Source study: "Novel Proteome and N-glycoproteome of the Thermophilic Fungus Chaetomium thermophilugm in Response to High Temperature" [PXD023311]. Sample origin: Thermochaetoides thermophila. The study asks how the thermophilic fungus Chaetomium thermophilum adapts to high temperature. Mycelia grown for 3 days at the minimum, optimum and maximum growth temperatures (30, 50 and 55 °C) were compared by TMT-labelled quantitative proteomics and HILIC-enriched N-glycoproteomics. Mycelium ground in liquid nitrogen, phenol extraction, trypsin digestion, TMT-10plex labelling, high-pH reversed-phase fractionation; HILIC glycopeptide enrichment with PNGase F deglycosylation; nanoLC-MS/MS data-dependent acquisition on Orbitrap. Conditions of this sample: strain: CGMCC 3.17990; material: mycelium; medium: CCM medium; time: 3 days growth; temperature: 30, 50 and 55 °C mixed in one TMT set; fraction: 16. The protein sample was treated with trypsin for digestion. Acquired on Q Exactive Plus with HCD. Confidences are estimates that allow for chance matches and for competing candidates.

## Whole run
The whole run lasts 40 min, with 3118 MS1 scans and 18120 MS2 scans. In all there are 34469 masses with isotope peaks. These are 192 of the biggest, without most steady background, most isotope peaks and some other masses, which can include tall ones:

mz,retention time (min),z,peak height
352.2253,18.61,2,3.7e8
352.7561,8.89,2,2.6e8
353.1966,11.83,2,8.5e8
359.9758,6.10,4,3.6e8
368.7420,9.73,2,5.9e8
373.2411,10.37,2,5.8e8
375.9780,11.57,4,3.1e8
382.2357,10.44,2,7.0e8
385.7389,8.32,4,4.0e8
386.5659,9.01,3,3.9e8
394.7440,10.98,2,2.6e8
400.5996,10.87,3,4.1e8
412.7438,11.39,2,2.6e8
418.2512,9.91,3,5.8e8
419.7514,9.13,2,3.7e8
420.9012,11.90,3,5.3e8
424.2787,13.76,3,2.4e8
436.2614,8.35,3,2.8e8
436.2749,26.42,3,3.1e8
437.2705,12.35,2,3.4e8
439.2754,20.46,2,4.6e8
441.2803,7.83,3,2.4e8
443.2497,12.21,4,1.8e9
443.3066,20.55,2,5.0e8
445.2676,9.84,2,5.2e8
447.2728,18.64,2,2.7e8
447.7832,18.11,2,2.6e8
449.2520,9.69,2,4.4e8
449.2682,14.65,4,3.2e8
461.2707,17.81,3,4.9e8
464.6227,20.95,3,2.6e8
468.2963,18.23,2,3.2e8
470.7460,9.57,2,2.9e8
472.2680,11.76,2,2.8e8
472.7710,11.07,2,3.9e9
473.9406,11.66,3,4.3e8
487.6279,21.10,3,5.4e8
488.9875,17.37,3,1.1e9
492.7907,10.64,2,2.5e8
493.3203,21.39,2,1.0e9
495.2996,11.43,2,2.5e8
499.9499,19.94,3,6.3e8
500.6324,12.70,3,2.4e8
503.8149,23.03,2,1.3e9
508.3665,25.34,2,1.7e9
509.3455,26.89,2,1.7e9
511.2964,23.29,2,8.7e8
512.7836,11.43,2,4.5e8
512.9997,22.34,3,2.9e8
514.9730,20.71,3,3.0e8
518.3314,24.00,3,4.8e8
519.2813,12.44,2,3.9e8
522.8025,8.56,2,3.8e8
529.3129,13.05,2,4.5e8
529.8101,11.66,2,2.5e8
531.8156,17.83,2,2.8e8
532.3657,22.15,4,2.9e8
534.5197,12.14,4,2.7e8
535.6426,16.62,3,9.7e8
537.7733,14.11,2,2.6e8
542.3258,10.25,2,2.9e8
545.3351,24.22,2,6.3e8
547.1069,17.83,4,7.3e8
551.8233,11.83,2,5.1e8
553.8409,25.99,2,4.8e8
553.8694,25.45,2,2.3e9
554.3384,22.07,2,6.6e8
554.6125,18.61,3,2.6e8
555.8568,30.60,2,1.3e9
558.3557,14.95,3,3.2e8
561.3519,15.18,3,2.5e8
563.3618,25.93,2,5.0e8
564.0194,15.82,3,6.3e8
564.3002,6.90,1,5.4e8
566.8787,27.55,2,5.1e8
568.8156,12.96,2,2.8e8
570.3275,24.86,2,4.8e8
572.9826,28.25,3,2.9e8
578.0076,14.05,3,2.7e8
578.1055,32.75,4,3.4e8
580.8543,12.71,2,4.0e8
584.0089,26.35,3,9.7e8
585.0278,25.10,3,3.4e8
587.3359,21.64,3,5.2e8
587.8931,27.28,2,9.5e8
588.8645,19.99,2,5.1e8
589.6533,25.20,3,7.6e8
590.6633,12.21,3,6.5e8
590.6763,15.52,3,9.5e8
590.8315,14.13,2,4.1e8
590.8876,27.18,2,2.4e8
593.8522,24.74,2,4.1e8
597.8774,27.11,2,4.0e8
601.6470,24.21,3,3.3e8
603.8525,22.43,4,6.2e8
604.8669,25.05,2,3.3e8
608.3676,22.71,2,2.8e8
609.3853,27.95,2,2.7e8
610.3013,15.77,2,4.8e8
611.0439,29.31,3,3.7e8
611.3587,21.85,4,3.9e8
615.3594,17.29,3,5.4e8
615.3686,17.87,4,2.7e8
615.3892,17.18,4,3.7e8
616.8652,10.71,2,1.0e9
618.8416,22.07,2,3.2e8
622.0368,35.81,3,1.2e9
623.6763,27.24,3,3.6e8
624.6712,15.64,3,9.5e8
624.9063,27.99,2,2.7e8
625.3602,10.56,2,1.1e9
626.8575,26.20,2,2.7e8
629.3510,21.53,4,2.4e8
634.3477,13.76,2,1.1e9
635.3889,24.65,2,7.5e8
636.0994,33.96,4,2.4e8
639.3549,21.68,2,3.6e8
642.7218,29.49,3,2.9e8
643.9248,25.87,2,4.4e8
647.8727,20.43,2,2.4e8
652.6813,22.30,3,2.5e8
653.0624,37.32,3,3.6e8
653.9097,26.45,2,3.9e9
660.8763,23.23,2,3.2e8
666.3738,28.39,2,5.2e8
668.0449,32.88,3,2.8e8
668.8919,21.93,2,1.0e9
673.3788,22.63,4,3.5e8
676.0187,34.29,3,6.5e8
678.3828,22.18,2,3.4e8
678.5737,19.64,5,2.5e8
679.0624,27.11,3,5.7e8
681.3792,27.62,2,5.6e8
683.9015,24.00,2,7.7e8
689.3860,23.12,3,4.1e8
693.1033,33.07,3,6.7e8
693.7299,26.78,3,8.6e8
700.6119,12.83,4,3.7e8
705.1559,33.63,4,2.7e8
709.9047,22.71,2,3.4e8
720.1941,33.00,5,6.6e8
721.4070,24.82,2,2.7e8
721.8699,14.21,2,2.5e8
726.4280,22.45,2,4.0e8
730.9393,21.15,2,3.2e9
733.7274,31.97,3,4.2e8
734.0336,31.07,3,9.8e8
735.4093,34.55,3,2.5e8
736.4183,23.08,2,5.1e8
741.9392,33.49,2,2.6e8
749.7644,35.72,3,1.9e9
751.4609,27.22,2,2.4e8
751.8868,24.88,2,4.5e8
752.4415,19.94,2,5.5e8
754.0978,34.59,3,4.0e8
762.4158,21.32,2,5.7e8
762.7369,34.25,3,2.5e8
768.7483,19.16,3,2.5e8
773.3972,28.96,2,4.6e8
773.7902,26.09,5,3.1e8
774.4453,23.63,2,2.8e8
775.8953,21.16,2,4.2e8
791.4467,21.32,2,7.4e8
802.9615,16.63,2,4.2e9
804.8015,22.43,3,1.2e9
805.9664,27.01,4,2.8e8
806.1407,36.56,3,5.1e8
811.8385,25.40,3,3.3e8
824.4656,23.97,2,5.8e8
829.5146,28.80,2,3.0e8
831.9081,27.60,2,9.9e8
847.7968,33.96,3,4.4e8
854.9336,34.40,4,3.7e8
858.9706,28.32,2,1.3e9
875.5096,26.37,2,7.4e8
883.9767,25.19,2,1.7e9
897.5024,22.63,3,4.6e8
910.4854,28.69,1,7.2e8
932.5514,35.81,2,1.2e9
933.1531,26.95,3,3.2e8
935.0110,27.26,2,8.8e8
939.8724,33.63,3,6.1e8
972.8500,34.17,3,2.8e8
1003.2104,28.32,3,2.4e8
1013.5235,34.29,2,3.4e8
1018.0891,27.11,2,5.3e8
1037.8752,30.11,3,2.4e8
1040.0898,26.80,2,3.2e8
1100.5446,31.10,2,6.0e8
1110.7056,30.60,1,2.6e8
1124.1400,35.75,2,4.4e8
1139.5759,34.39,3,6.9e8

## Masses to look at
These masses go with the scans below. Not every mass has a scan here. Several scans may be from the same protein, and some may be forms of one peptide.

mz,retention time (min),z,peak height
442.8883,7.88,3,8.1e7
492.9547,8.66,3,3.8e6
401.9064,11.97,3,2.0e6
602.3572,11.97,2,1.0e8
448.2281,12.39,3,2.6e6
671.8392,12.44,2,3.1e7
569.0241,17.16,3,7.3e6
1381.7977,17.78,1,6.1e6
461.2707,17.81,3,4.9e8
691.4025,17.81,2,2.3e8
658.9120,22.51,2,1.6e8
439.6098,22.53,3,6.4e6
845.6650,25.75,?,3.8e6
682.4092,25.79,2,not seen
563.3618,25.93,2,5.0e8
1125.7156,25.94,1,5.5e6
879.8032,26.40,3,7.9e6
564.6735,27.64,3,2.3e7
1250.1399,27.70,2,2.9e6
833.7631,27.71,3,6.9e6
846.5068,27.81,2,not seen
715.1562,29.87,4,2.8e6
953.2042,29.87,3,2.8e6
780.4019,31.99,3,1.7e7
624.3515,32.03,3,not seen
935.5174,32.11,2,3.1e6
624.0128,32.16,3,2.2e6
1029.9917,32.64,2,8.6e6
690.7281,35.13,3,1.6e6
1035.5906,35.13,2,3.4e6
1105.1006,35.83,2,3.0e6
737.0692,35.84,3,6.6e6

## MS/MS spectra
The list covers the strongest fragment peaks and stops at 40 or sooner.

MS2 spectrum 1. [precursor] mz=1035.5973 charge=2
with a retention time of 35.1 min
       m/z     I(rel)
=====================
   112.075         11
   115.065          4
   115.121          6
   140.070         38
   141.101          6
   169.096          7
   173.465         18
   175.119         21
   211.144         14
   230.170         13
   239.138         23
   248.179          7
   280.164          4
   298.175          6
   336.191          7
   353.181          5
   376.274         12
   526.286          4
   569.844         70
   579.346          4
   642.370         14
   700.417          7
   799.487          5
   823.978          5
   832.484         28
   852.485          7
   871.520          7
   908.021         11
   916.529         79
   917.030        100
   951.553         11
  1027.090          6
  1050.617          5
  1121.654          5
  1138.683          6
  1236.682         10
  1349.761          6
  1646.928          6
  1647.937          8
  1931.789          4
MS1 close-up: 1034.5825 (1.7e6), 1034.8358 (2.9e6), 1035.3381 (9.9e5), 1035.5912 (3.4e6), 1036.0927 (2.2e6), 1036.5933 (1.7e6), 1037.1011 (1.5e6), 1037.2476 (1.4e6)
Proposed peptides:
1) (ac)-PVPAPSLIDAVVARPWLAR - 0.90
From: Cytochrome b-c1 complex subunit 7 (CTHT_0063540, G0SEF3, Chaetomium thermophilum)
Matched peaks: 175.119 -> y1, 642.370 -> y5, 1138.683 -> y10, 569.844 -> y10^2, 832.484 -> y15^2, 916.529 -> y17^2, 140.070 -> b1, 239.138 -> b2, 336.191 -> b3, 852.485 -> y7-NH3, 951.553 -> y8-NH3, 1050.617 -> y9-NH3, 1121.654 -> y10-NH3, 1236.682 -> y11-NH3, 1349.761 -> y12-NH3, 1646.928 -> y15-NH3, 823.978 -> y15-NH3^2, 908.021 -> y17-NH3^2, 112.075 -> a1, 211.144 -> a2, 1027.090 -> prec-NH3^2, 141.101 -> int. PA-CO, 169.096 -> int. PA, 280.164 -> int. PSL-H2O, 298.175 -> int. PSL, 353.181 -> int. PAPS, 526.286 -> int. PSLID, 579.346 -> int. PAPSLI, 917.030 -> y17^2 M+1, 1647.937 -> y15-NH3 M+1

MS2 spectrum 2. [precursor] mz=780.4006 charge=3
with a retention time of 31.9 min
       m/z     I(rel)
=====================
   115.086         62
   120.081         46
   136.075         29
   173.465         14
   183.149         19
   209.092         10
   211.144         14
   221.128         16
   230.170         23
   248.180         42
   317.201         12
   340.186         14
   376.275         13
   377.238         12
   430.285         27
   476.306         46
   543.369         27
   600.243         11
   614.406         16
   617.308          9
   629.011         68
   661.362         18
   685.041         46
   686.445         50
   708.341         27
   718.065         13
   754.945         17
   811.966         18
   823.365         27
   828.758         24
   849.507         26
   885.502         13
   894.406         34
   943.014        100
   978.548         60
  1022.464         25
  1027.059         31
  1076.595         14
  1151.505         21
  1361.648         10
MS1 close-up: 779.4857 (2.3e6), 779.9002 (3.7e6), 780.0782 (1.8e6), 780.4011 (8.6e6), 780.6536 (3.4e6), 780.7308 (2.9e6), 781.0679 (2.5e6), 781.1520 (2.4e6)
Proposed peptides:
1) (tmt)-FVPIYEPLEQADSNANFR - 0.99
From: Zinc-binding domain-containing protein (CTHT_0062850, G0SE85, Chaetomium thermophilum)
Matched peaks: 708.341 -> y6, 823.365 -> y7, 894.406 -> y8, 1022.464 -> y9, 1151.505 -> y10, 1361.648 -> y12, 377.238 -> b1, 476.306 -> b2, 686.445 -> b4, 849.507 -> b5, 978.548 -> b6, 340.186 -> int. EPL, 120.081 -> imm(F), 136.075 -> imm(Y), 230.170 -> tag ion

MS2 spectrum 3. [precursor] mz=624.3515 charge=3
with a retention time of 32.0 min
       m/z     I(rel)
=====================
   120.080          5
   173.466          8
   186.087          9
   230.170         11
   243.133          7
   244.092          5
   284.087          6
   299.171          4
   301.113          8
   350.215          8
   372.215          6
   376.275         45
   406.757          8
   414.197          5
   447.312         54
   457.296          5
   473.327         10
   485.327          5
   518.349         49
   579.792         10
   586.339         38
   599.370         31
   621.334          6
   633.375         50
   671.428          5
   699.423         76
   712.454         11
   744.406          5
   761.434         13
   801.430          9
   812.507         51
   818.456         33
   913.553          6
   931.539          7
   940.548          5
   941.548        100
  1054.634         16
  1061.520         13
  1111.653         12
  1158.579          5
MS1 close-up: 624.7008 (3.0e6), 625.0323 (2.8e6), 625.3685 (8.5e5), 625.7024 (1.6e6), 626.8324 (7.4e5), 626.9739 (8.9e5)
Proposed peptides:
1) (tmt)-AALNIPPEVDAVFER isolated at M+1 - 0.45
From: Zinc-binding domain-containing protein (CTHT_0062850, G0SE85, Chaetomium thermophilum), if the peptide is right
Matched peaks: 621.334 -> y5, 1061.520 -> y9, 1158.579 -> y10, 579.792 -> y10^2, 485.327 -> b3, 599.370 -> b4, 712.454 -> b5, 120.080 -> imm(F), 230.170 -> tag ion

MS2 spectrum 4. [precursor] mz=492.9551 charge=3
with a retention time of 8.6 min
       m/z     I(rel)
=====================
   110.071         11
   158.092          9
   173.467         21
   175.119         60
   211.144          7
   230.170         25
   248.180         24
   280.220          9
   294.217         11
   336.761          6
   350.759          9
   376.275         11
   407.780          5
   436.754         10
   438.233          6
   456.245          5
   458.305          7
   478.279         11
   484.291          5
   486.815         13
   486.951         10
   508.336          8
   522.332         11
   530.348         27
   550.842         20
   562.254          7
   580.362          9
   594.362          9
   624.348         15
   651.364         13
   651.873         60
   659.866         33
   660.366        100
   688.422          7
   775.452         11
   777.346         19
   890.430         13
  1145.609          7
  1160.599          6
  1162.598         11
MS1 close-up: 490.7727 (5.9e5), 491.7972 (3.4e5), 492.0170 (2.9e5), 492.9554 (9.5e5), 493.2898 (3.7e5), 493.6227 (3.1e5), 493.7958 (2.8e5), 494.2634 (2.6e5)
Proposed peptides:
1) (tmt)-K(tmt)LGGTGAGSDR - 0.99
From: SGF29 C-terminal domain-containing protein (CTHT_0040490, G0S9Z9, Chaetomium thermophilum)
Matched peaks: 175.119 -> y1, 562.254 -> y6, 777.346 -> y9, 890.430 -> y10, 294.217 -> b1^2, 350.759 -> b2^2, 407.780 -> b4^2, 458.305 -> b5^2, 486.815 -> b6^2, 522.332 -> b7^2, 550.842 -> b8^2, 594.362 -> b9^2, 651.873 -> b10^2, 158.092 -> y1-NH3, 486.951 -> prec-H2O^3, 230.170 -> tag ion

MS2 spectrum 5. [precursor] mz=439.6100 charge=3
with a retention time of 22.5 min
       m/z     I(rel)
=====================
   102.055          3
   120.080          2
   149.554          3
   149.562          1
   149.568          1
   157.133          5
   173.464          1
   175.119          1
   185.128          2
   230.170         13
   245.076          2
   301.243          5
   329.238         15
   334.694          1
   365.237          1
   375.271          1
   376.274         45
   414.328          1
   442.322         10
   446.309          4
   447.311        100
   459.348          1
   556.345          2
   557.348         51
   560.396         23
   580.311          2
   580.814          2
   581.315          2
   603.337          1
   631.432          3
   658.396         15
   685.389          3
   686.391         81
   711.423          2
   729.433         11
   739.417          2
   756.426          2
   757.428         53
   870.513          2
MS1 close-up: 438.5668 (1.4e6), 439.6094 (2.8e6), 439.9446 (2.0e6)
Proposed peptides:
1) (tmt)-VIDEALAK(tmt) - 0.99
From: Metalloendopeptidase-like protein (CTHT_0036690, G0S7K9, Chaetomium thermophilum)
Matched peaks: 376.274 -> y1, 447.311 -> y2, 560.396 -> y3, 631.432 -> y4, 329.238 -> b1, 442.322 -> b2, 557.348 -> b3, 686.391 -> b4, 757.428 -> b5, 870.513 -> b6, 739.417 -> b5-H2O, 301.243 -> a1, 414.328 -> a2, 658.396 -> a4, 729.433 -> a5, 157.133 -> int. AL-CO, 185.128 -> int. AL, 245.076 -> int. DE, 102.055 -> imm(E), 230.170 -> tag ion

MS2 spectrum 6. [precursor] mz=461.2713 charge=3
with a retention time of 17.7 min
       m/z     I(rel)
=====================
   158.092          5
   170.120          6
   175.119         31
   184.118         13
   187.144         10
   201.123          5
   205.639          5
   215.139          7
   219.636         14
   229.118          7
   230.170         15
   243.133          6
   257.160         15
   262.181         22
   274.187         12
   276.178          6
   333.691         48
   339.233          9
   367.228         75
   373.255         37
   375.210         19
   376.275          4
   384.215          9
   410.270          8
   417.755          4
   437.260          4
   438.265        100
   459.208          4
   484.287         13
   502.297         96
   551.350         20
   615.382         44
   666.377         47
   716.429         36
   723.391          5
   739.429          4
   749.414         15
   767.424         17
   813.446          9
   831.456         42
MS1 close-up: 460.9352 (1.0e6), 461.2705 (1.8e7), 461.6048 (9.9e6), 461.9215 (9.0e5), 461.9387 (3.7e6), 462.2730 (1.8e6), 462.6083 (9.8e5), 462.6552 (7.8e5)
Proposed peptides:
1) (tmt)-HALDTLEVVR - 0.99
From: Cytochrome b-c1 complex subunit 7 (CTHT_0063540, G0SEF3, Chaetomium thermophilum)
Matched peaks: 175.119 -> y1, 274.187 -> y2, 373.255 -> y3, 502.297 -> y4, 615.382 -> y5, 716.429 -> y6, 831.456 -> y7, 367.228 -> b1, 184.118 -> b1^2, 438.265 -> b2, 219.636 -> b2^2, 551.350 -> b3, 276.178 -> b3^2, 666.377 -> b4, 333.691 -> b4^2, 767.424 -> b5, 384.215 -> b5^2, 158.092 -> y1-NH3, 257.160 -> y2-NH3, 484.287 -> y4-H2O, 813.446 -> y7-H2O, 749.414 -> b5-H2O, 375.210 -> b5-H2O^2, 339.233 -> a1, 410.270 -> a2, 739.429 -> a5, 187.144 -> int. TL-CO, 201.123 -> int. LD-CO, 215.139 -> int. TL, 229.118 -> int. LD, 243.133 -> int. LE, 459.208 -> int. DTLE, 230.170 -> tag ion

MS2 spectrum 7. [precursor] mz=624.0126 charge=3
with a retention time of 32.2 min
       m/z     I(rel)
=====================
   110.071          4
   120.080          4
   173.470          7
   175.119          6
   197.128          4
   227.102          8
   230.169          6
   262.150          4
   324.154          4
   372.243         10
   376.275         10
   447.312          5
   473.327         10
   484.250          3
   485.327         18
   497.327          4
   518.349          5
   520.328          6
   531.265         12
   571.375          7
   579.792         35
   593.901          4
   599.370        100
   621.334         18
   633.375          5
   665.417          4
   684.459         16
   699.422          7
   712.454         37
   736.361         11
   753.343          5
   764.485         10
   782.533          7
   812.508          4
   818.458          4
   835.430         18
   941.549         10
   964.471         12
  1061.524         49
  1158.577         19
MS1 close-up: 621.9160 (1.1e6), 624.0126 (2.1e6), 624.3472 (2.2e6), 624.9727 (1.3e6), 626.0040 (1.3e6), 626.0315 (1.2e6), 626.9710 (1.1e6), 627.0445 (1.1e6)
Proposed peptides:
1) (tmt)-AALNIPPEVDAVFER - 0.99
From: Zinc-binding domain-containing protein (CTHT_0062850, G0SE85, Chaetomium thermophilum)
Matched peaks: 175.119 -> y1, 621.334 -> y5, 736.361 -> y6, 835.430 -> y7, 964.471 -> y8, 1061.524 -> y9, 531.265 -> y9^2, 1158.577 -> y10, 579.792 -> y10^2, 372.243 -> b2, 485.327 -> b3, 599.370 -> b4, 712.454 -> b5, 571.375 -> a4, 684.459 -> a5, 227.102 -> int. PE, 324.154 -> int. PPE, 120.080 -> imm(F), 230.169 -> tag ion

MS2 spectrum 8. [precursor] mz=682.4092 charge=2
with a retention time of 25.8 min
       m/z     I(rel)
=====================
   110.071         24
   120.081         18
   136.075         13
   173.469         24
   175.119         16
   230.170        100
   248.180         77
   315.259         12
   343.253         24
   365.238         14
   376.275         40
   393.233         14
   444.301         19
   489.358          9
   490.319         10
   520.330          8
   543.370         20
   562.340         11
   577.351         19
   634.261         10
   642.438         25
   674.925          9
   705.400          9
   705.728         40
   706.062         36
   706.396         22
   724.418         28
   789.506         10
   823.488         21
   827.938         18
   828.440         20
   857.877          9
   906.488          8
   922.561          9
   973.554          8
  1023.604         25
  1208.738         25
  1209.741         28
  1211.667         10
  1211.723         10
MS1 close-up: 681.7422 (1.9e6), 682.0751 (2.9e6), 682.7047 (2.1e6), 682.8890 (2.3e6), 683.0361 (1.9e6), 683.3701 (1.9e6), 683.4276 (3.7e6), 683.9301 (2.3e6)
Proposed peptides: unidentified

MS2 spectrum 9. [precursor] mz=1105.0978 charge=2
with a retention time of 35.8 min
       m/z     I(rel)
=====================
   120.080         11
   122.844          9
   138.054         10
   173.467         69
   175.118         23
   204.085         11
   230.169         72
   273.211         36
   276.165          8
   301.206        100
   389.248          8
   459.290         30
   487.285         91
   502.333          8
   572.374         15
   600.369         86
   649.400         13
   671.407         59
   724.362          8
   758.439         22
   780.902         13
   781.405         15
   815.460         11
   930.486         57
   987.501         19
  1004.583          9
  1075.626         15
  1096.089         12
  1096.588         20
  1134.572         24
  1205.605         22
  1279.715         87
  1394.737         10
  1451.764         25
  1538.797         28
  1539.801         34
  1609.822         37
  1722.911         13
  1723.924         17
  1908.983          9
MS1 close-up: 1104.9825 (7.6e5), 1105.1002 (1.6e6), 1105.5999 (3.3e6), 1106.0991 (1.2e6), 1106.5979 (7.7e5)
Proposed peptides:
1) (tmt)-AWLASGDGFAQNLFLLTR - 0.99
From: ARID domain-containing protein (CTHT_0020070, G0S385, Chaetomium thermophilum)
Matched peaks: 175.118 -> y1, 276.165 -> y2, 389.248 -> y3, 502.333 -> y4, 649.400 -> y5, 1004.583 -> y8, 1075.626 -> y9, 1279.715 -> y11, 1394.737 -> y12, 1451.764 -> y13, 1538.797 -> y14, 1609.822 -> y15, 1722.911 -> y16, 1908.983 -> y17, 301.206 -> b1, 487.285 -> b2, 600.369 -> b3, 671.407 -> b4, 758.439 -> b5, 815.460 -> b6, 930.486 -> b7, 987.501 -> b8, 1134.572 -> b9, 1205.605 -> b10, 273.211 -> a1, 459.290 -> a2, 572.374 -> a3, 1096.089 -> prec-H2O^2, 1096.588 -> prec-NH3^2, 120.080 -> imm(F), 230.169 -> tag ion, 1539.801 -> y14 M+1, 1723.924 -> y16 M+1

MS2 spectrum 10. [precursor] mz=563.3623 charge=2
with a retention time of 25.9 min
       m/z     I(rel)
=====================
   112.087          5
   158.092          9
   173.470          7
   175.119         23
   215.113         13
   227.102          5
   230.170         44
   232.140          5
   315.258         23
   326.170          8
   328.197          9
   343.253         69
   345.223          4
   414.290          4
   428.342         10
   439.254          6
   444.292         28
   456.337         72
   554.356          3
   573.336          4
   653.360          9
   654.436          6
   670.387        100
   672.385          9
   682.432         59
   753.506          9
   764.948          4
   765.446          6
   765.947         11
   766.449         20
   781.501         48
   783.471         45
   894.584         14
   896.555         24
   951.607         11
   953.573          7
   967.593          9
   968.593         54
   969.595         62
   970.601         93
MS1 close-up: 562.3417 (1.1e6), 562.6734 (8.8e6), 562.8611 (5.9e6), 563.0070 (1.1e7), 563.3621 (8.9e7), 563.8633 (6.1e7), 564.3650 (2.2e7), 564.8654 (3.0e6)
Proposed peptides:
1) (tmt)-LIPEVIGR - 0.99
From: Small ribosomal subunit protein eS1 (RPS1, G0S7T8, Chaetomium thermophilum)
Matched peaks: 175.119 -> y1, 232.140 -> y2, 345.223 -> y3, 444.292 -> y4, 573.336 -> y5, 670.387 -> y6, 783.471 -> y7, 343.253 -> b1, 456.337 -> b2, 682.432 -> b4, 781.501 -> b5, 894.584 -> b6, 951.607 -> b7, 158.092 -> y1-NH3, 215.113 -> y2-NH3, 328.197 -> y3-NH3, 653.360 -> y6-NH3, 766.449 -> y7-NH3, 315.258 -> a1, 428.342 -> a2, 654.436 -> a4, 753.506 -> a5, 554.356 -> prec-H2O^2, 227.102 -> int. PE, 326.170 -> int. PEV, 439.254 -> int. IPEV, 112.087 -> imm(R-NH3), 230.170 -> tag ion

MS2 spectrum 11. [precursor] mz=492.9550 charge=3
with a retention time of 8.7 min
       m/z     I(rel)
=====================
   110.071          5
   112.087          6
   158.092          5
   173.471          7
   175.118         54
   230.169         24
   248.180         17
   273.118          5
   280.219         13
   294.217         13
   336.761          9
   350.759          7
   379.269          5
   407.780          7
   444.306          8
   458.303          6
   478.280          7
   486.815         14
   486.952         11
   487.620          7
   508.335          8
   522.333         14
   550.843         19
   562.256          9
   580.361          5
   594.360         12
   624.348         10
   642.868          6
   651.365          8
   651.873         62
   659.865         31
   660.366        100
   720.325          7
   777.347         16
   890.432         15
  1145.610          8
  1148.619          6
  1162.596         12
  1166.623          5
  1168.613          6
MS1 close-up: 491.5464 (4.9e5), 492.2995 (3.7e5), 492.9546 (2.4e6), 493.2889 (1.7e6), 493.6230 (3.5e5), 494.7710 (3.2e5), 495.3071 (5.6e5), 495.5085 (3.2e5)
The same precursor as scan 4 and at about the same time. The peaks in common include scan 4's b7^2, b8^2, b9^2, b10^2, y1, y6, y9 and y10.
Proposed peptides:
1) (tmt)-K(tmt)LGGTGAGSDR - 0.99
From: SGF29 C-terminal domain-containing protein (CTHT_0040490, G0S9Z9, Chaetomium thermophilum)
Matched peaks: 175.118 -> y1, 562.256 -> y6, 720.325 -> y8, 777.347 -> y9, 890.432 -> y10, 294.217 -> b1^2, 350.759 -> b2^2, 379.269 -> b3^2, 407.780 -> b4^2, 458.303 -> b5^2, 486.815 -> b6^2, 522.333 -> b7^2, 550.843 -> b8^2, 594.360 -> b9^2, 651.873 -> b10^2, 158.092 -> y1-NH3, 273.118 -> y2-NH3, 642.868 -> b10-H2O^2, 486.952 -> prec-H2O^3, 112.087 -> imm(R-NH3), 230.169 -> tag ion

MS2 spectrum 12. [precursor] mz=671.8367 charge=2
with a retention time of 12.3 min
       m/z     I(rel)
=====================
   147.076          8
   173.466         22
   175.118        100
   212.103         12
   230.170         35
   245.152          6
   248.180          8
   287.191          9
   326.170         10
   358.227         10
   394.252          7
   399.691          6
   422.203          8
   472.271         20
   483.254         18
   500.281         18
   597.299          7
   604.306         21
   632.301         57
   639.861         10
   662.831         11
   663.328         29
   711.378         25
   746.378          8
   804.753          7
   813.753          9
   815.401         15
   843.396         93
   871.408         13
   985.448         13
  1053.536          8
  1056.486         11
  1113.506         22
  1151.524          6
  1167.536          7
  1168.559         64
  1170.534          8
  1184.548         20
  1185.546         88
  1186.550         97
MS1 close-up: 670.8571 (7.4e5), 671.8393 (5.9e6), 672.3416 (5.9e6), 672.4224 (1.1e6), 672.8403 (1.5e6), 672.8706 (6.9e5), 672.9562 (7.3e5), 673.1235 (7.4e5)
Proposed peptides:
1) (tmt)-GANC(cam)PNPLDR - 0.99
From: NAD-dependent epimerase/dehydratase domain-containing protein (CTHT_0024870, G0S5N2, Chaetomium thermophilum)
Matched peaks: 175.118 -> y1, 500.281 -> y4, 711.378 -> y6, 871.408 -> y7, 985.448 -> y8, 1056.486 -> y9, 287.191 -> b1, 358.227 -> b2, 472.271 -> b3, 632.301 -> b4, 843.396 -> b6, 1053.536 -> b8, 1168.559 -> b9, 483.254 -> y4-NH3, 597.299 -> y5-NH3, 1151.524 -> b9-NH3, 604.306 -> a4, 815.401 -> a6, 662.831 -> prec-H2O^2, 663.328 -> prec-NH3^2, 212.103 -> int. PN, 326.170 -> int. PLD, 230.170 -> tag ion

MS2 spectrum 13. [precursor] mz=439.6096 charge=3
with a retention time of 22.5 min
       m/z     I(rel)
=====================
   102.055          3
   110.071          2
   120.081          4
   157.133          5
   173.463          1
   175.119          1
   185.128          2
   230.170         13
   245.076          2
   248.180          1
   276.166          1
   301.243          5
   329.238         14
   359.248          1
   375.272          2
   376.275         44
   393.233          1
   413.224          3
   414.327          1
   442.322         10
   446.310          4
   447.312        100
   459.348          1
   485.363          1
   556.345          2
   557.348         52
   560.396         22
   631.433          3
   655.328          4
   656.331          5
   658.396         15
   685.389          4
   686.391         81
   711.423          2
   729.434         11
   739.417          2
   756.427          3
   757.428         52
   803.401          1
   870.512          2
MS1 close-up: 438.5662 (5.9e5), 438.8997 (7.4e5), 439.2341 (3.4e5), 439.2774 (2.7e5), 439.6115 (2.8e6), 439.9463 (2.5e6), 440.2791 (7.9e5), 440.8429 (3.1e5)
The same precursor as scan 5 and at about the same time. Shared peaks include scan 5's b3, b4, b5, b6, y1, y2, y3 and y4.
Proposed peptides:
1) (tmt)-VIDEALAK(tmt) - 0.99
From: Metalloendopeptidase-like protein (CTHT_0036690, G0S7K9, Chaetomium thermophilum)
Matched peaks: 376.275 -> y1, 447.312 -> y2, 560.396 -> y3, 631.433 -> y4, 329.238 -> b1, 442.322 -> b2, 557.348 -> b3, 686.391 -> b4, 757.428 -> b5, 870.512 -> b6, 359.248 -> y1-NH3, 739.417 -> b5-H2O, 301.243 -> a1, 414.327 -> a2, 658.396 -> a4, 729.434 -> a5, 157.133 -> int. AL-CO, 185.128 -> int. AL, 245.076 -> int. DE, 102.055 -> imm(E), 230.170 -> tag ion

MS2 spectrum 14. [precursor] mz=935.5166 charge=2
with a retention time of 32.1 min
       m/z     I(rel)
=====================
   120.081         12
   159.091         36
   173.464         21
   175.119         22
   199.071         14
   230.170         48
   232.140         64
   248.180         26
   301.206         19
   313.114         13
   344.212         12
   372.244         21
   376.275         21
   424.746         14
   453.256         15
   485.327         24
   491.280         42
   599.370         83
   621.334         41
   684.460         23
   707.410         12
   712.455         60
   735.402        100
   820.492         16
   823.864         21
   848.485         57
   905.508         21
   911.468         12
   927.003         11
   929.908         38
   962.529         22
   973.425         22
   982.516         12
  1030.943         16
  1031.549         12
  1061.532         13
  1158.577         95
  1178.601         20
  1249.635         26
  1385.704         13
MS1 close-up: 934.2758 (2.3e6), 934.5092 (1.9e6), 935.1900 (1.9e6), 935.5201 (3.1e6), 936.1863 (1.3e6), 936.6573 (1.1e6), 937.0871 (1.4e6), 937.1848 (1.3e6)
The same neutral mass as scan 7, in a different charge state and at about the same time. Recurring here: that scan's b2, b3, b4, b5, y1, y5, y9 and y10.
Proposed peptides:
1) (tmt)-AALNIPPEVDAVFER - 0.99
From: Zinc-binding domain-containing protein (CTHT_0062850, G0SE85, Chaetomium thermophilum)
Matched peaks: 175.119 -> y1, 621.334 -> y5, 1061.532 -> y9, 1158.577 -> y10, 1385.704 -> y12, 301.206 -> b1, 372.244 -> b2, 485.327 -> b3, 599.370 -> b4, 712.455 -> b5, 684.460 -> a5, 927.003 -> prec-NH3^2, 120.081 -> imm(F), 230.170 -> tag ion

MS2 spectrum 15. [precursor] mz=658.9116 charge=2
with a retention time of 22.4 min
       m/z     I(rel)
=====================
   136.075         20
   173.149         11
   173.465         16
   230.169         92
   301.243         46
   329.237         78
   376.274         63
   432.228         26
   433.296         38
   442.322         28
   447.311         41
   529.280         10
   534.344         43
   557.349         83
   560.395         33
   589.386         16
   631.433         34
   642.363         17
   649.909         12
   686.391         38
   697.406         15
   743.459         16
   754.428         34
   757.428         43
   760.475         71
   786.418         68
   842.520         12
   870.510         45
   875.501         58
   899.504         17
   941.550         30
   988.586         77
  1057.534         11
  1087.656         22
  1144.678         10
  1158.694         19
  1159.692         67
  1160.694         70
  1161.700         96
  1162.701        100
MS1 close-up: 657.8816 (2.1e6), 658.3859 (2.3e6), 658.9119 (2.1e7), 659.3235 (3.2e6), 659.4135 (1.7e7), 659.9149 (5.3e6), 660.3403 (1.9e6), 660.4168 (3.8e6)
The same neutral mass as scan 5, in a different charge state and at about the same time. Shared peaks include scan 5's b3, b4, b5, b6, y1, y2, y3 and y4.
Proposed peptides:
1) (tmt)-VIDEALAK(tmt) - 0.99
From: Metalloendopeptidase-like protein (CTHT_0036690, G0S7K9, Chaetomium thermophilum)
Matched peaks: 376.274 -> y1, 447.311 -> y2, 560.395 -> y3, 631.433 -> y4, 760.475 -> y5, 875.501 -> y6, 988.586 -> y7, 329.237 -> b1, 442.322 -> b2, 557.349 -> b3, 686.391 -> b4, 757.428 -> b5, 870.510 -> b6, 941.550 -> b7, 301.243 -> a1, 842.520 -> a6, 649.909 -> prec-H2O^2, 230.169 -> tag ion

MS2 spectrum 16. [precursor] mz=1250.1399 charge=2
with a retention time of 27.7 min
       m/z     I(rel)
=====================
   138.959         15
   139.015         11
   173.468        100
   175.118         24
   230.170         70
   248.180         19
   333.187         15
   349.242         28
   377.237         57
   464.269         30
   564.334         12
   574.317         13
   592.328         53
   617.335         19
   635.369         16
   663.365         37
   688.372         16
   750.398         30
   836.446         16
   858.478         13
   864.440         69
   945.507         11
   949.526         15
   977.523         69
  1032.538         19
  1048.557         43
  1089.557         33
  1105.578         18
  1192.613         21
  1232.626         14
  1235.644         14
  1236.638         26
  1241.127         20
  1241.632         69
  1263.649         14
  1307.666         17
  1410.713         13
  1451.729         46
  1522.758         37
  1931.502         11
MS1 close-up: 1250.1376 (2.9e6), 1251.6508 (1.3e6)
Proposed peptides:
1) (tmt)-FSQASNLAGSAFGSSGLAGNIASR - 0.99
From: Golgi apparatus membrane protein TVP23 (CTHT_0009830, G0S0F4, Chaetomium thermophilum)
Matched peaks: 175.118 -> y1, 333.187 -> y3, 617.335 -> y6, 688.372 -> y7, 858.478 -> y9, 945.507 -> y10, 1032.538 -> y11, 1089.557 -> y12, 1236.638 -> y13, 1307.666 -> y14, 1451.729 -> y16, 1522.758 -> y17, 377.237 -> b1, 464.269 -> b2, 592.328 -> b3, 663.365 -> b4, 750.398 -> b5, 864.440 -> b6, 977.523 -> b7, 1048.557 -> b8, 1105.578 -> b9, 1192.613 -> b10, 1263.649 -> b11, 1410.713 -> b12, 574.317 -> b3-H2O, 349.242 -> a1, 564.334 -> a3, 635.369 -> a4, 836.446 -> a6, 949.526 -> a7, 1241.127 -> prec-H2O^2, 1241.632 -> prec-NH3^2, 230.170 -> tag ion

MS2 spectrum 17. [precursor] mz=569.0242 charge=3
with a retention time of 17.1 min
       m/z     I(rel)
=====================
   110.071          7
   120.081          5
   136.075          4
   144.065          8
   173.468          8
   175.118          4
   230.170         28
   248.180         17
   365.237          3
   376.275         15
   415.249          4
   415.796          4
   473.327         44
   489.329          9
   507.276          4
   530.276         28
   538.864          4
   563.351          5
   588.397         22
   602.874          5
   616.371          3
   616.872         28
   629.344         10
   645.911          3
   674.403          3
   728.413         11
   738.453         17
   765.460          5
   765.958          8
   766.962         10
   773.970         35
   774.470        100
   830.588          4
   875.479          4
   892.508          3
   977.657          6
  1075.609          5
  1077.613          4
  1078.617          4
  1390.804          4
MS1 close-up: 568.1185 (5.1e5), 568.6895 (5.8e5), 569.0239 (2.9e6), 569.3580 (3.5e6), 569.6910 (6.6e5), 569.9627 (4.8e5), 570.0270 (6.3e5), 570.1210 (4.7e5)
Proposed peptides:
1) (tmt)-GQDVVFK(tmt)PK(tmt) - 0.99
From: SGF29 C-terminal domain-containing protein (CTHT_0040490, G0S9Z9, Chaetomium thermophilum)
Matched peaks: 376.275 -> y1, 473.327 -> y2, 830.588 -> y3, 415.796 -> y3^2, 977.657 -> y4, 489.329 -> y4^2, 538.864 -> y5^2, 588.397 -> y6^2, 645.911 -> y7^2, 415.249 -> b2, 530.276 -> b3, 629.344 -> b4, 728.413 -> b5, 875.479 -> b6, 616.872 -> b7^2, 563.351 -> prec-NH3^3, 120.081 -> imm(F), 230.170 -> tag ion

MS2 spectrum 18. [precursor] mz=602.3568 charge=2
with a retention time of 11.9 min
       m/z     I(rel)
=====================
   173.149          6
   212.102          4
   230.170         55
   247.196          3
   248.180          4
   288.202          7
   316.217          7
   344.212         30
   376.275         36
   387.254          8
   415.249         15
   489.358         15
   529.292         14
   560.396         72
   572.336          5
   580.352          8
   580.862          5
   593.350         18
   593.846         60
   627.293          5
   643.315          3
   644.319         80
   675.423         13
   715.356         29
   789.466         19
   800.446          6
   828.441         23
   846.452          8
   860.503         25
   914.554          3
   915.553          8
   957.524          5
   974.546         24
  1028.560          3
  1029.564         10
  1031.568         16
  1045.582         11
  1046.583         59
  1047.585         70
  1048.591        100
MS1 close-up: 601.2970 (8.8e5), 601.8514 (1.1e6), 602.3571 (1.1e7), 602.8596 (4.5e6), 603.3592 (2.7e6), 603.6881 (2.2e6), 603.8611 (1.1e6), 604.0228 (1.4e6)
Proposed peptides:
1) (tmt)-NANDALK(tmt) - 0.99
From: Small ribosomal subunit protein eS1 (RPS1, G0S7T8, Chaetomium thermophilum)
Matched peaks: 376.275 -> y1, 489.358 -> y2, 560.396 -> y3, 675.423 -> y4, 789.466 -> y5, 860.503 -> y6, 344.212 -> b1, 415.249 -> b2, 529.292 -> b3, 644.319 -> b4, 715.356 -> b5, 828.441 -> b6, 627.293 -> b4-NH3, 316.217 -> a1, 387.254 -> a2, 800.446 -> a6, 593.350 -> prec-H2O^2, 593.846 -> prec-NH3^2, 230.170 -> tag ion

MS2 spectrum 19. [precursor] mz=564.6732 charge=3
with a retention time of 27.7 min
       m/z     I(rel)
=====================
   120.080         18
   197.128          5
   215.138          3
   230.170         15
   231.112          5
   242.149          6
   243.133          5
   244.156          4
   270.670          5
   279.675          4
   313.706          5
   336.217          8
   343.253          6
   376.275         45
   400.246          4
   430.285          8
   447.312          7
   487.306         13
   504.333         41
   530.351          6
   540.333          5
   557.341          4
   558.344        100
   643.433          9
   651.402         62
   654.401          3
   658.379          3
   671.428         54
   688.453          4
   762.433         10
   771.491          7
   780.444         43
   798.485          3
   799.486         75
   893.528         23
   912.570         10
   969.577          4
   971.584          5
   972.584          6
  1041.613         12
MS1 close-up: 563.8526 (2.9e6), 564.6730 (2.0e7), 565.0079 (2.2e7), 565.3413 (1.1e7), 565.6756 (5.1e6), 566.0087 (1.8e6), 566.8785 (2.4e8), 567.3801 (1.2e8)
Proposed peptides:
1) (tmt)-LSQIQIEFQK(tmt) - 0.99
From: Metalloendopeptidase-like protein (CTHT_0036690, G0S7K9, Chaetomium thermophilum)
Matched peaks: 376.275 -> y1, 504.333 -> y2, 651.402 -> y3, 780.444 -> y4, 893.528 -> y5, 343.253 -> b1, 430.285 -> b2, 558.344 -> b3, 671.428 -> b4, 799.486 -> b5, 912.570 -> b6, 1041.613 -> b7, 487.306 -> y2-NH3, 244.156 -> y2-NH3^2, 762.433 -> y4-H2O, 540.333 -> b3-H2O, 654.401 -> b4-NH3, 530.351 -> a3, 643.433 -> a4, 771.491 -> a5, 215.138 -> int. IE-CO, 242.149 -> int. QI, 243.133 -> int. IE, 120.080 -> imm(F), 230.170 -> tag ion

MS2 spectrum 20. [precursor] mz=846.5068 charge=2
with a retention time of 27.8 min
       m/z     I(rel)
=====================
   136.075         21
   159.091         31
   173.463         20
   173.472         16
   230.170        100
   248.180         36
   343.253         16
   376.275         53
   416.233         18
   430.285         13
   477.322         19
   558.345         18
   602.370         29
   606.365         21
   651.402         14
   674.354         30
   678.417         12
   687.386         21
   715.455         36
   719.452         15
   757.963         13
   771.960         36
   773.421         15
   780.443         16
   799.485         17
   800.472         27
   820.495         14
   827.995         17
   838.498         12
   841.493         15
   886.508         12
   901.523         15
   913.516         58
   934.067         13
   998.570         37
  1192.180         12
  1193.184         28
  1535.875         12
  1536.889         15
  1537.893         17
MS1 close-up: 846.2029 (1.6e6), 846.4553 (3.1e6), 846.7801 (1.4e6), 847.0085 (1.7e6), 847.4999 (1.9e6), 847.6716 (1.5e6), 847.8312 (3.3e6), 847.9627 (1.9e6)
The same neutral mass as scan 19, at another charge and at about the same time. Shared peaks include scan 19's b1, b2, b3, b5, y1, y3 and y4.
Proposed peptides:
1) (tmt)-LSQIQIEFQK(tmt) - 0.99
From: Metalloendopeptidase-like protein (CTHT_0036690, G0S7K9, Chaetomium thermophilum)
Matched peaks: 376.275 -> y1, 651.402 -> y3, 780.443 -> y4, 343.253 -> b1, 430.285 -> b2, 558.345 -> b3, 799.485 -> b5, 230.170 -> tag ion
Another precursor seems to contribute: (tmt)-TVEDVLGLEK(tmt)PADLPEK(tmt)/3 at m/z 847.50, with 602.370 -> y3, 674.354 -> b4, 715.455 -> y4, 773.421 -> b5, 886.508 -> b6, 901.523 -> y6, 998.570 -> y7

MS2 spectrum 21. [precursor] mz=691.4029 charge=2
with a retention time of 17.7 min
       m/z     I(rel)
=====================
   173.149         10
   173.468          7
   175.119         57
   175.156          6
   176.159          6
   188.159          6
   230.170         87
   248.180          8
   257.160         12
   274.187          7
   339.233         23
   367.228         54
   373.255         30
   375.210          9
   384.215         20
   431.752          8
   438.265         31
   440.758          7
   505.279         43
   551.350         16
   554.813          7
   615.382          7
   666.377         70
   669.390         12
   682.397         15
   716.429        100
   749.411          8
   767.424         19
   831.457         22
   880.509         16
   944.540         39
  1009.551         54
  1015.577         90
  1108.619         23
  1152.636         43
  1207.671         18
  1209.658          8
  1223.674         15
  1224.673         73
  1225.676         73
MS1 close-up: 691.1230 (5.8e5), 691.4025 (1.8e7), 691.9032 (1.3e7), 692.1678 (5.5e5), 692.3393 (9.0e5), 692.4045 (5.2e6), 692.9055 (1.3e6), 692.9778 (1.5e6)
The same neutral mass as scan 6, at another charge and at about the same time. The peaks in common include scan 6's b5, b5^2, y1, y2, y3, y5, y6 and y7.
Proposed peptides:
1) (tmt)-HALDTLEVVR - 0.99
From: Cytochrome b-c1 complex subunit 7 (CTHT_0063540, G0SEF3, Chaetomium thermophilum)
Matched peaks: 175.119 -> y1, 274.187 -> y2, 373.255 -> y3, 615.382 -> y5, 716.429 -> y6, 831.457 -> y7, 944.540 -> y8, 1015.577 -> y9, 367.228 -> b1, 438.265 -> b2, 551.350 -> b3, 666.377 -> b4, 767.424 -> b5, 384.215 -> b5^2, 880.509 -> b6, 440.758 -> b6^2, 1009.551 -> b7, 505.279 -> b7^2, 1108.619 -> b8, 554.813 -> b8^2, 257.160 -> y2-NH3, 749.411 -> b5-H2O, 375.210 -> b5-H2O^2, 431.752 -> b6-H2O^2, 339.233 -> a1, 682.397 -> prec-H2O^2, 230.170 -> tag ion

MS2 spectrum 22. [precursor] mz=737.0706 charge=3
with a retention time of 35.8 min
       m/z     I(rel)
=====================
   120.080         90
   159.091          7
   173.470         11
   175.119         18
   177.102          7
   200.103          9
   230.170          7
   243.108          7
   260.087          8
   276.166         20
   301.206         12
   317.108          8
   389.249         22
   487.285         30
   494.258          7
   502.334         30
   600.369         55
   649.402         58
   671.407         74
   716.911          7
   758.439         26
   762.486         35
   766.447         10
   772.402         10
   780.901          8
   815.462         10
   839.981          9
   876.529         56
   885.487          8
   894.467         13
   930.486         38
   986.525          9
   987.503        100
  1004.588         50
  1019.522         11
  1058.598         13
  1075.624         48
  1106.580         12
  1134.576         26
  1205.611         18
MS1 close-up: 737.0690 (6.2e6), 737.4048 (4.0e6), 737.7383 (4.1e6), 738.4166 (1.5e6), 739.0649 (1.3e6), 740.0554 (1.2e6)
The same neutral mass as scan 9, at another charge and at about the same time. The peaks in common include that scan's b10, y1, y2, y3, y4, y5, y8 and y9.
Proposed peptides:
1) (tmt)-AWLASGDGFAQNLFLLTR - 0.99
From: ARID domain-containing protein (CTHT_0020070, G0S385, Chaetomium thermophilum)
Matched peaks: 175.119 -> y1, 276.166 -> y2, 389.249 -> y3, 502.334 -> y4, 649.402 -> y5, 762.486 -> y6, 876.529 -> y7, 1004.588 -> y8, 1075.624 -> y9, 301.206 -> b1, 487.285 -> b2, 600.369 -> b3, 671.407 -> b4, 758.439 -> b5, 815.462 -> b6, 930.486 -> b7, 987.503 -> b8, 1134.576 -> b9, 1205.611 -> b10, 1058.598 -> y9-NH3, 1106.580 -> a9, 200.103 -> int. AQ, 243.108 -> int. QN, 260.087 -> int. SGD, 317.108 -> int. SGDG, 120.080 -> imm(F), 159.091 -> imm(W), 230.170 -> tag ion

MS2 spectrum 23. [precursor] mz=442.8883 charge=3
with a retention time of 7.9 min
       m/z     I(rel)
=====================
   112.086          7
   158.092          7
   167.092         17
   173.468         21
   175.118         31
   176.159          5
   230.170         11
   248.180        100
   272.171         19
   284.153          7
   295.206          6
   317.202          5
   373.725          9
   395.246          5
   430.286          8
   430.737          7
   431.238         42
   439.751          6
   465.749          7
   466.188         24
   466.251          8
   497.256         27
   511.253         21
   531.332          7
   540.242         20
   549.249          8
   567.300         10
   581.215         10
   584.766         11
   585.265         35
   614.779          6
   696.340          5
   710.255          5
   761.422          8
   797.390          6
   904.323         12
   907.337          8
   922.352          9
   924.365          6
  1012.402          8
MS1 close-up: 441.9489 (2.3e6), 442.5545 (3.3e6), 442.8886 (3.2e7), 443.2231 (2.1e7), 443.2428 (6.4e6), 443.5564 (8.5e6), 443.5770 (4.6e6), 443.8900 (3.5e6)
Proposed peptides: unidentified

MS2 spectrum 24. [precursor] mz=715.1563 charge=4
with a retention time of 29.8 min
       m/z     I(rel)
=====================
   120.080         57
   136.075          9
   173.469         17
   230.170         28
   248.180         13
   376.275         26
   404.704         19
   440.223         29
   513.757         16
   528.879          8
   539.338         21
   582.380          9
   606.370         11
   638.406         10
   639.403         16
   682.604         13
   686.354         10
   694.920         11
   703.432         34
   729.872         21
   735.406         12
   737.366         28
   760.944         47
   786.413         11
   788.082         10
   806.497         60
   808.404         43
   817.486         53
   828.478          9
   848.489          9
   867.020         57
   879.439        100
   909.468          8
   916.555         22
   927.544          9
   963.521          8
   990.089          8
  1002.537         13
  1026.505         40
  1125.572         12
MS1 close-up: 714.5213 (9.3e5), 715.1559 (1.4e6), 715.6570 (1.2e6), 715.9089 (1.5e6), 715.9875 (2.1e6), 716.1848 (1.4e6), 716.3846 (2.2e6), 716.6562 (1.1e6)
Proposed peptides:
1) (tmt)-FSDSAAAFVVLDQNK(tmt)PAVYK(tmt) - 0.99
From: Zinc-binding domain-containing protein (CTHT_0062850, G0SE85, Chaetomium thermophilum)
Matched peaks: 376.275 -> y1, 539.338 -> y2, 638.406 -> y3, 806.497 -> y5, 582.380 -> y6^2, 639.403 -> y7^2, 703.432 -> y8^2, 760.944 -> y9^2, 817.486 -> y10^2, 867.020 -> y11^2, 916.555 -> y12^2, 990.089 -> y13^2, 737.366 -> b5, 808.404 -> b6, 879.439 -> b7, 1026.505 -> b8, 1125.572 -> b9, 694.920 -> y8-NH3^2, 120.080 -> imm(F), 136.075 -> imm(Y), 230.170 -> tag ion

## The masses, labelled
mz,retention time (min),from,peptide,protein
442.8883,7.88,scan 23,unlabelled,-
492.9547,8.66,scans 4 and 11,(tmt)-K(tmt)LGGTGAGSDR,SGF29 C-terminal domain-containing protein (G0S9Z9)
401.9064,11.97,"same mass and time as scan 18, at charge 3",(tmt)-NANDALK(tmt),RPS1
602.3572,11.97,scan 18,(tmt)-NANDALK(tmt),RPS1
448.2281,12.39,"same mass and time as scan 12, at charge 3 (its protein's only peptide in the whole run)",(tmt)-GANC(cam)PNPLDR,NAD-dependent epimerase/dehydratase domain-containing protein (G0S5N2) (rests on one peptide)
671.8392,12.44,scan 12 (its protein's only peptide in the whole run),(tmt)-GANC(cam)PNPLDR,NAD-dependent epimerase/dehydratase domain-containing protein (G0S5N2) (rests on one peptide)
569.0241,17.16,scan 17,(tmt)-GQDVVFK(tmt)PK(tmt),SGF29 C-terminal domain-containing protein (G0S9Z9)
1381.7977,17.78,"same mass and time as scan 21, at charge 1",(tmt)-HALDTLEVVR,Cytochrome b-c1 complex subunit 7 (G0SEF3)
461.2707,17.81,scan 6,(tmt)-HALDTLEVVR,Cytochrome b-c1 complex subunit 7 (G0SEF3)
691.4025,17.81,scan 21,(tmt)-HALDTLEVVR,Cytochrome b-c1 complex subunit 7 (G0SEF3)
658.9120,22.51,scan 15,(tmt)-VIDEALAK(tmt),Metalloendopeptidase-like protein (G0S7K9)
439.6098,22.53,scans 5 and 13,(tmt)-VIDEALAK(tmt),Metalloendopeptidase-like protein (G0S7K9)
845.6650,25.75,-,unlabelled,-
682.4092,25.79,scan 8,unlabelled,-
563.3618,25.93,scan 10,(tmt)-LIPEVIGR,RPS1
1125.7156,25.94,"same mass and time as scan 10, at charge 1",(tmt)-LIPEVIGR,RPS1
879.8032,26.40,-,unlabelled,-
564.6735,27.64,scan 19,(tmt)-LSQIQIEFQK(tmt),Metalloendopeptidase-like protein (G0S7K9)
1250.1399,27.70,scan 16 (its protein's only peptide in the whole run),(tmt)-FSQASNLAGSAFGSSGLAGNIASR,Golgi apparatus membrane protein TVP23 (G0S0F4) (rests on one peptide)
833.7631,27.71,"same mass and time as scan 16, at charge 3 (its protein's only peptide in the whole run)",(tmt)-FSQASNLAGSAFGSSGLAGNIASR,Golgi apparatus membrane protein TVP23 (G0S0F4) (rests on one peptide)
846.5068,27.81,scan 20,(tmt)-LSQIQIEFQK(tmt),Metalloendopeptidase-like protein (G0S7K9)
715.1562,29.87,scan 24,(tmt)-FSDSAAAFVVLDQNK(tmt)PAVYK(tmt),Zinc-binding domain-containing protein (G0SE85)
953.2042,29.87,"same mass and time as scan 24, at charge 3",(tmt)-FSDSAAAFVVLDQNK(tmt)PAVYK(tmt),Zinc-binding domain-containing protein (G0SE85)
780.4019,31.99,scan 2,(tmt)-FVPIYEPLEQADSNANFR,Zinc-binding domain-containing protein (G0SE85)
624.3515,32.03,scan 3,(tmt)-AALNIPPEVDAVFER isolated at M+1 (only a guess),"Zinc-binding domain-containing protein (G0SE85), if the peptide is right"
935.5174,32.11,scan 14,(tmt)-AALNIPPEVDAVFER,Zinc-binding domain-containing protein (G0SE85)
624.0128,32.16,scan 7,(tmt)-AALNIPPEVDAVFER,Zinc-binding domain-containing protein (G0SE85)
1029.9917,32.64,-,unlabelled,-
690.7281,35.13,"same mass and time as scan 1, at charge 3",(ac)-PVPAPSLIDAVVARPWLAR,Cytochrome b-c1 complex subunit 7 (G0SEF3)
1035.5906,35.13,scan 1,(ac)-PVPAPSLIDAVVARPWLAR,Cytochrome b-c1 complex subunit 7 (G0SEF3)
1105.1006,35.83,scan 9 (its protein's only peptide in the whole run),(tmt)-AWLASGDGFAQNLFLLTR,ARID domain-containing protein (G0S385) (rests on one peptide)
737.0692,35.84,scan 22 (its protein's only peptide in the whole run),(tmt)-AWLASGDGFAQNLFLLTR,ARID domain-containing protein (G0S385) (rests on one peptide)

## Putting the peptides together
- Scans 1, 6 and 21: 2 peptides of Cytochrome b-c1 complex subunit 7 (CTHT_0063540, G0SEF3, Chaetomium thermophilum). These scans cover residues 2-20 and 115-124 of its 129 residues.
- Scans 2, 7, 14 and 24: 3 peptides of Zinc-binding domain-containing protein (CTHT_0062850, G0SE85, Chaetomium thermophilum). These scans cover residues 45-79 and 446-463 of its 854 residues. Scan 3 may belong here too.
- Scans 4, 11 and 17: 2 peptides of SGF29 C-terminal domain-containing protein (CTHT_0040490, G0S9Z9, Chaetomium thermophilum). These scans cover residues 173-183 and 222-230 of its 351 residues.
- Scans 5, 13, 15, 19 and 20: 2 peptides of Metalloendopeptidase-like protein (CTHT_0036690, G0S7K9, Chaetomium thermophilum). These scans cover residues 135-142 and 185-194 of its 722 residues.
- Scans 10 and 18: 2 peptides of Small ribosomal subunit protein eS1 (RPS1, G0S7T8, Chaetomium thermophilum). These scans cover residues 56-62 and 188-195 of its 255 residues.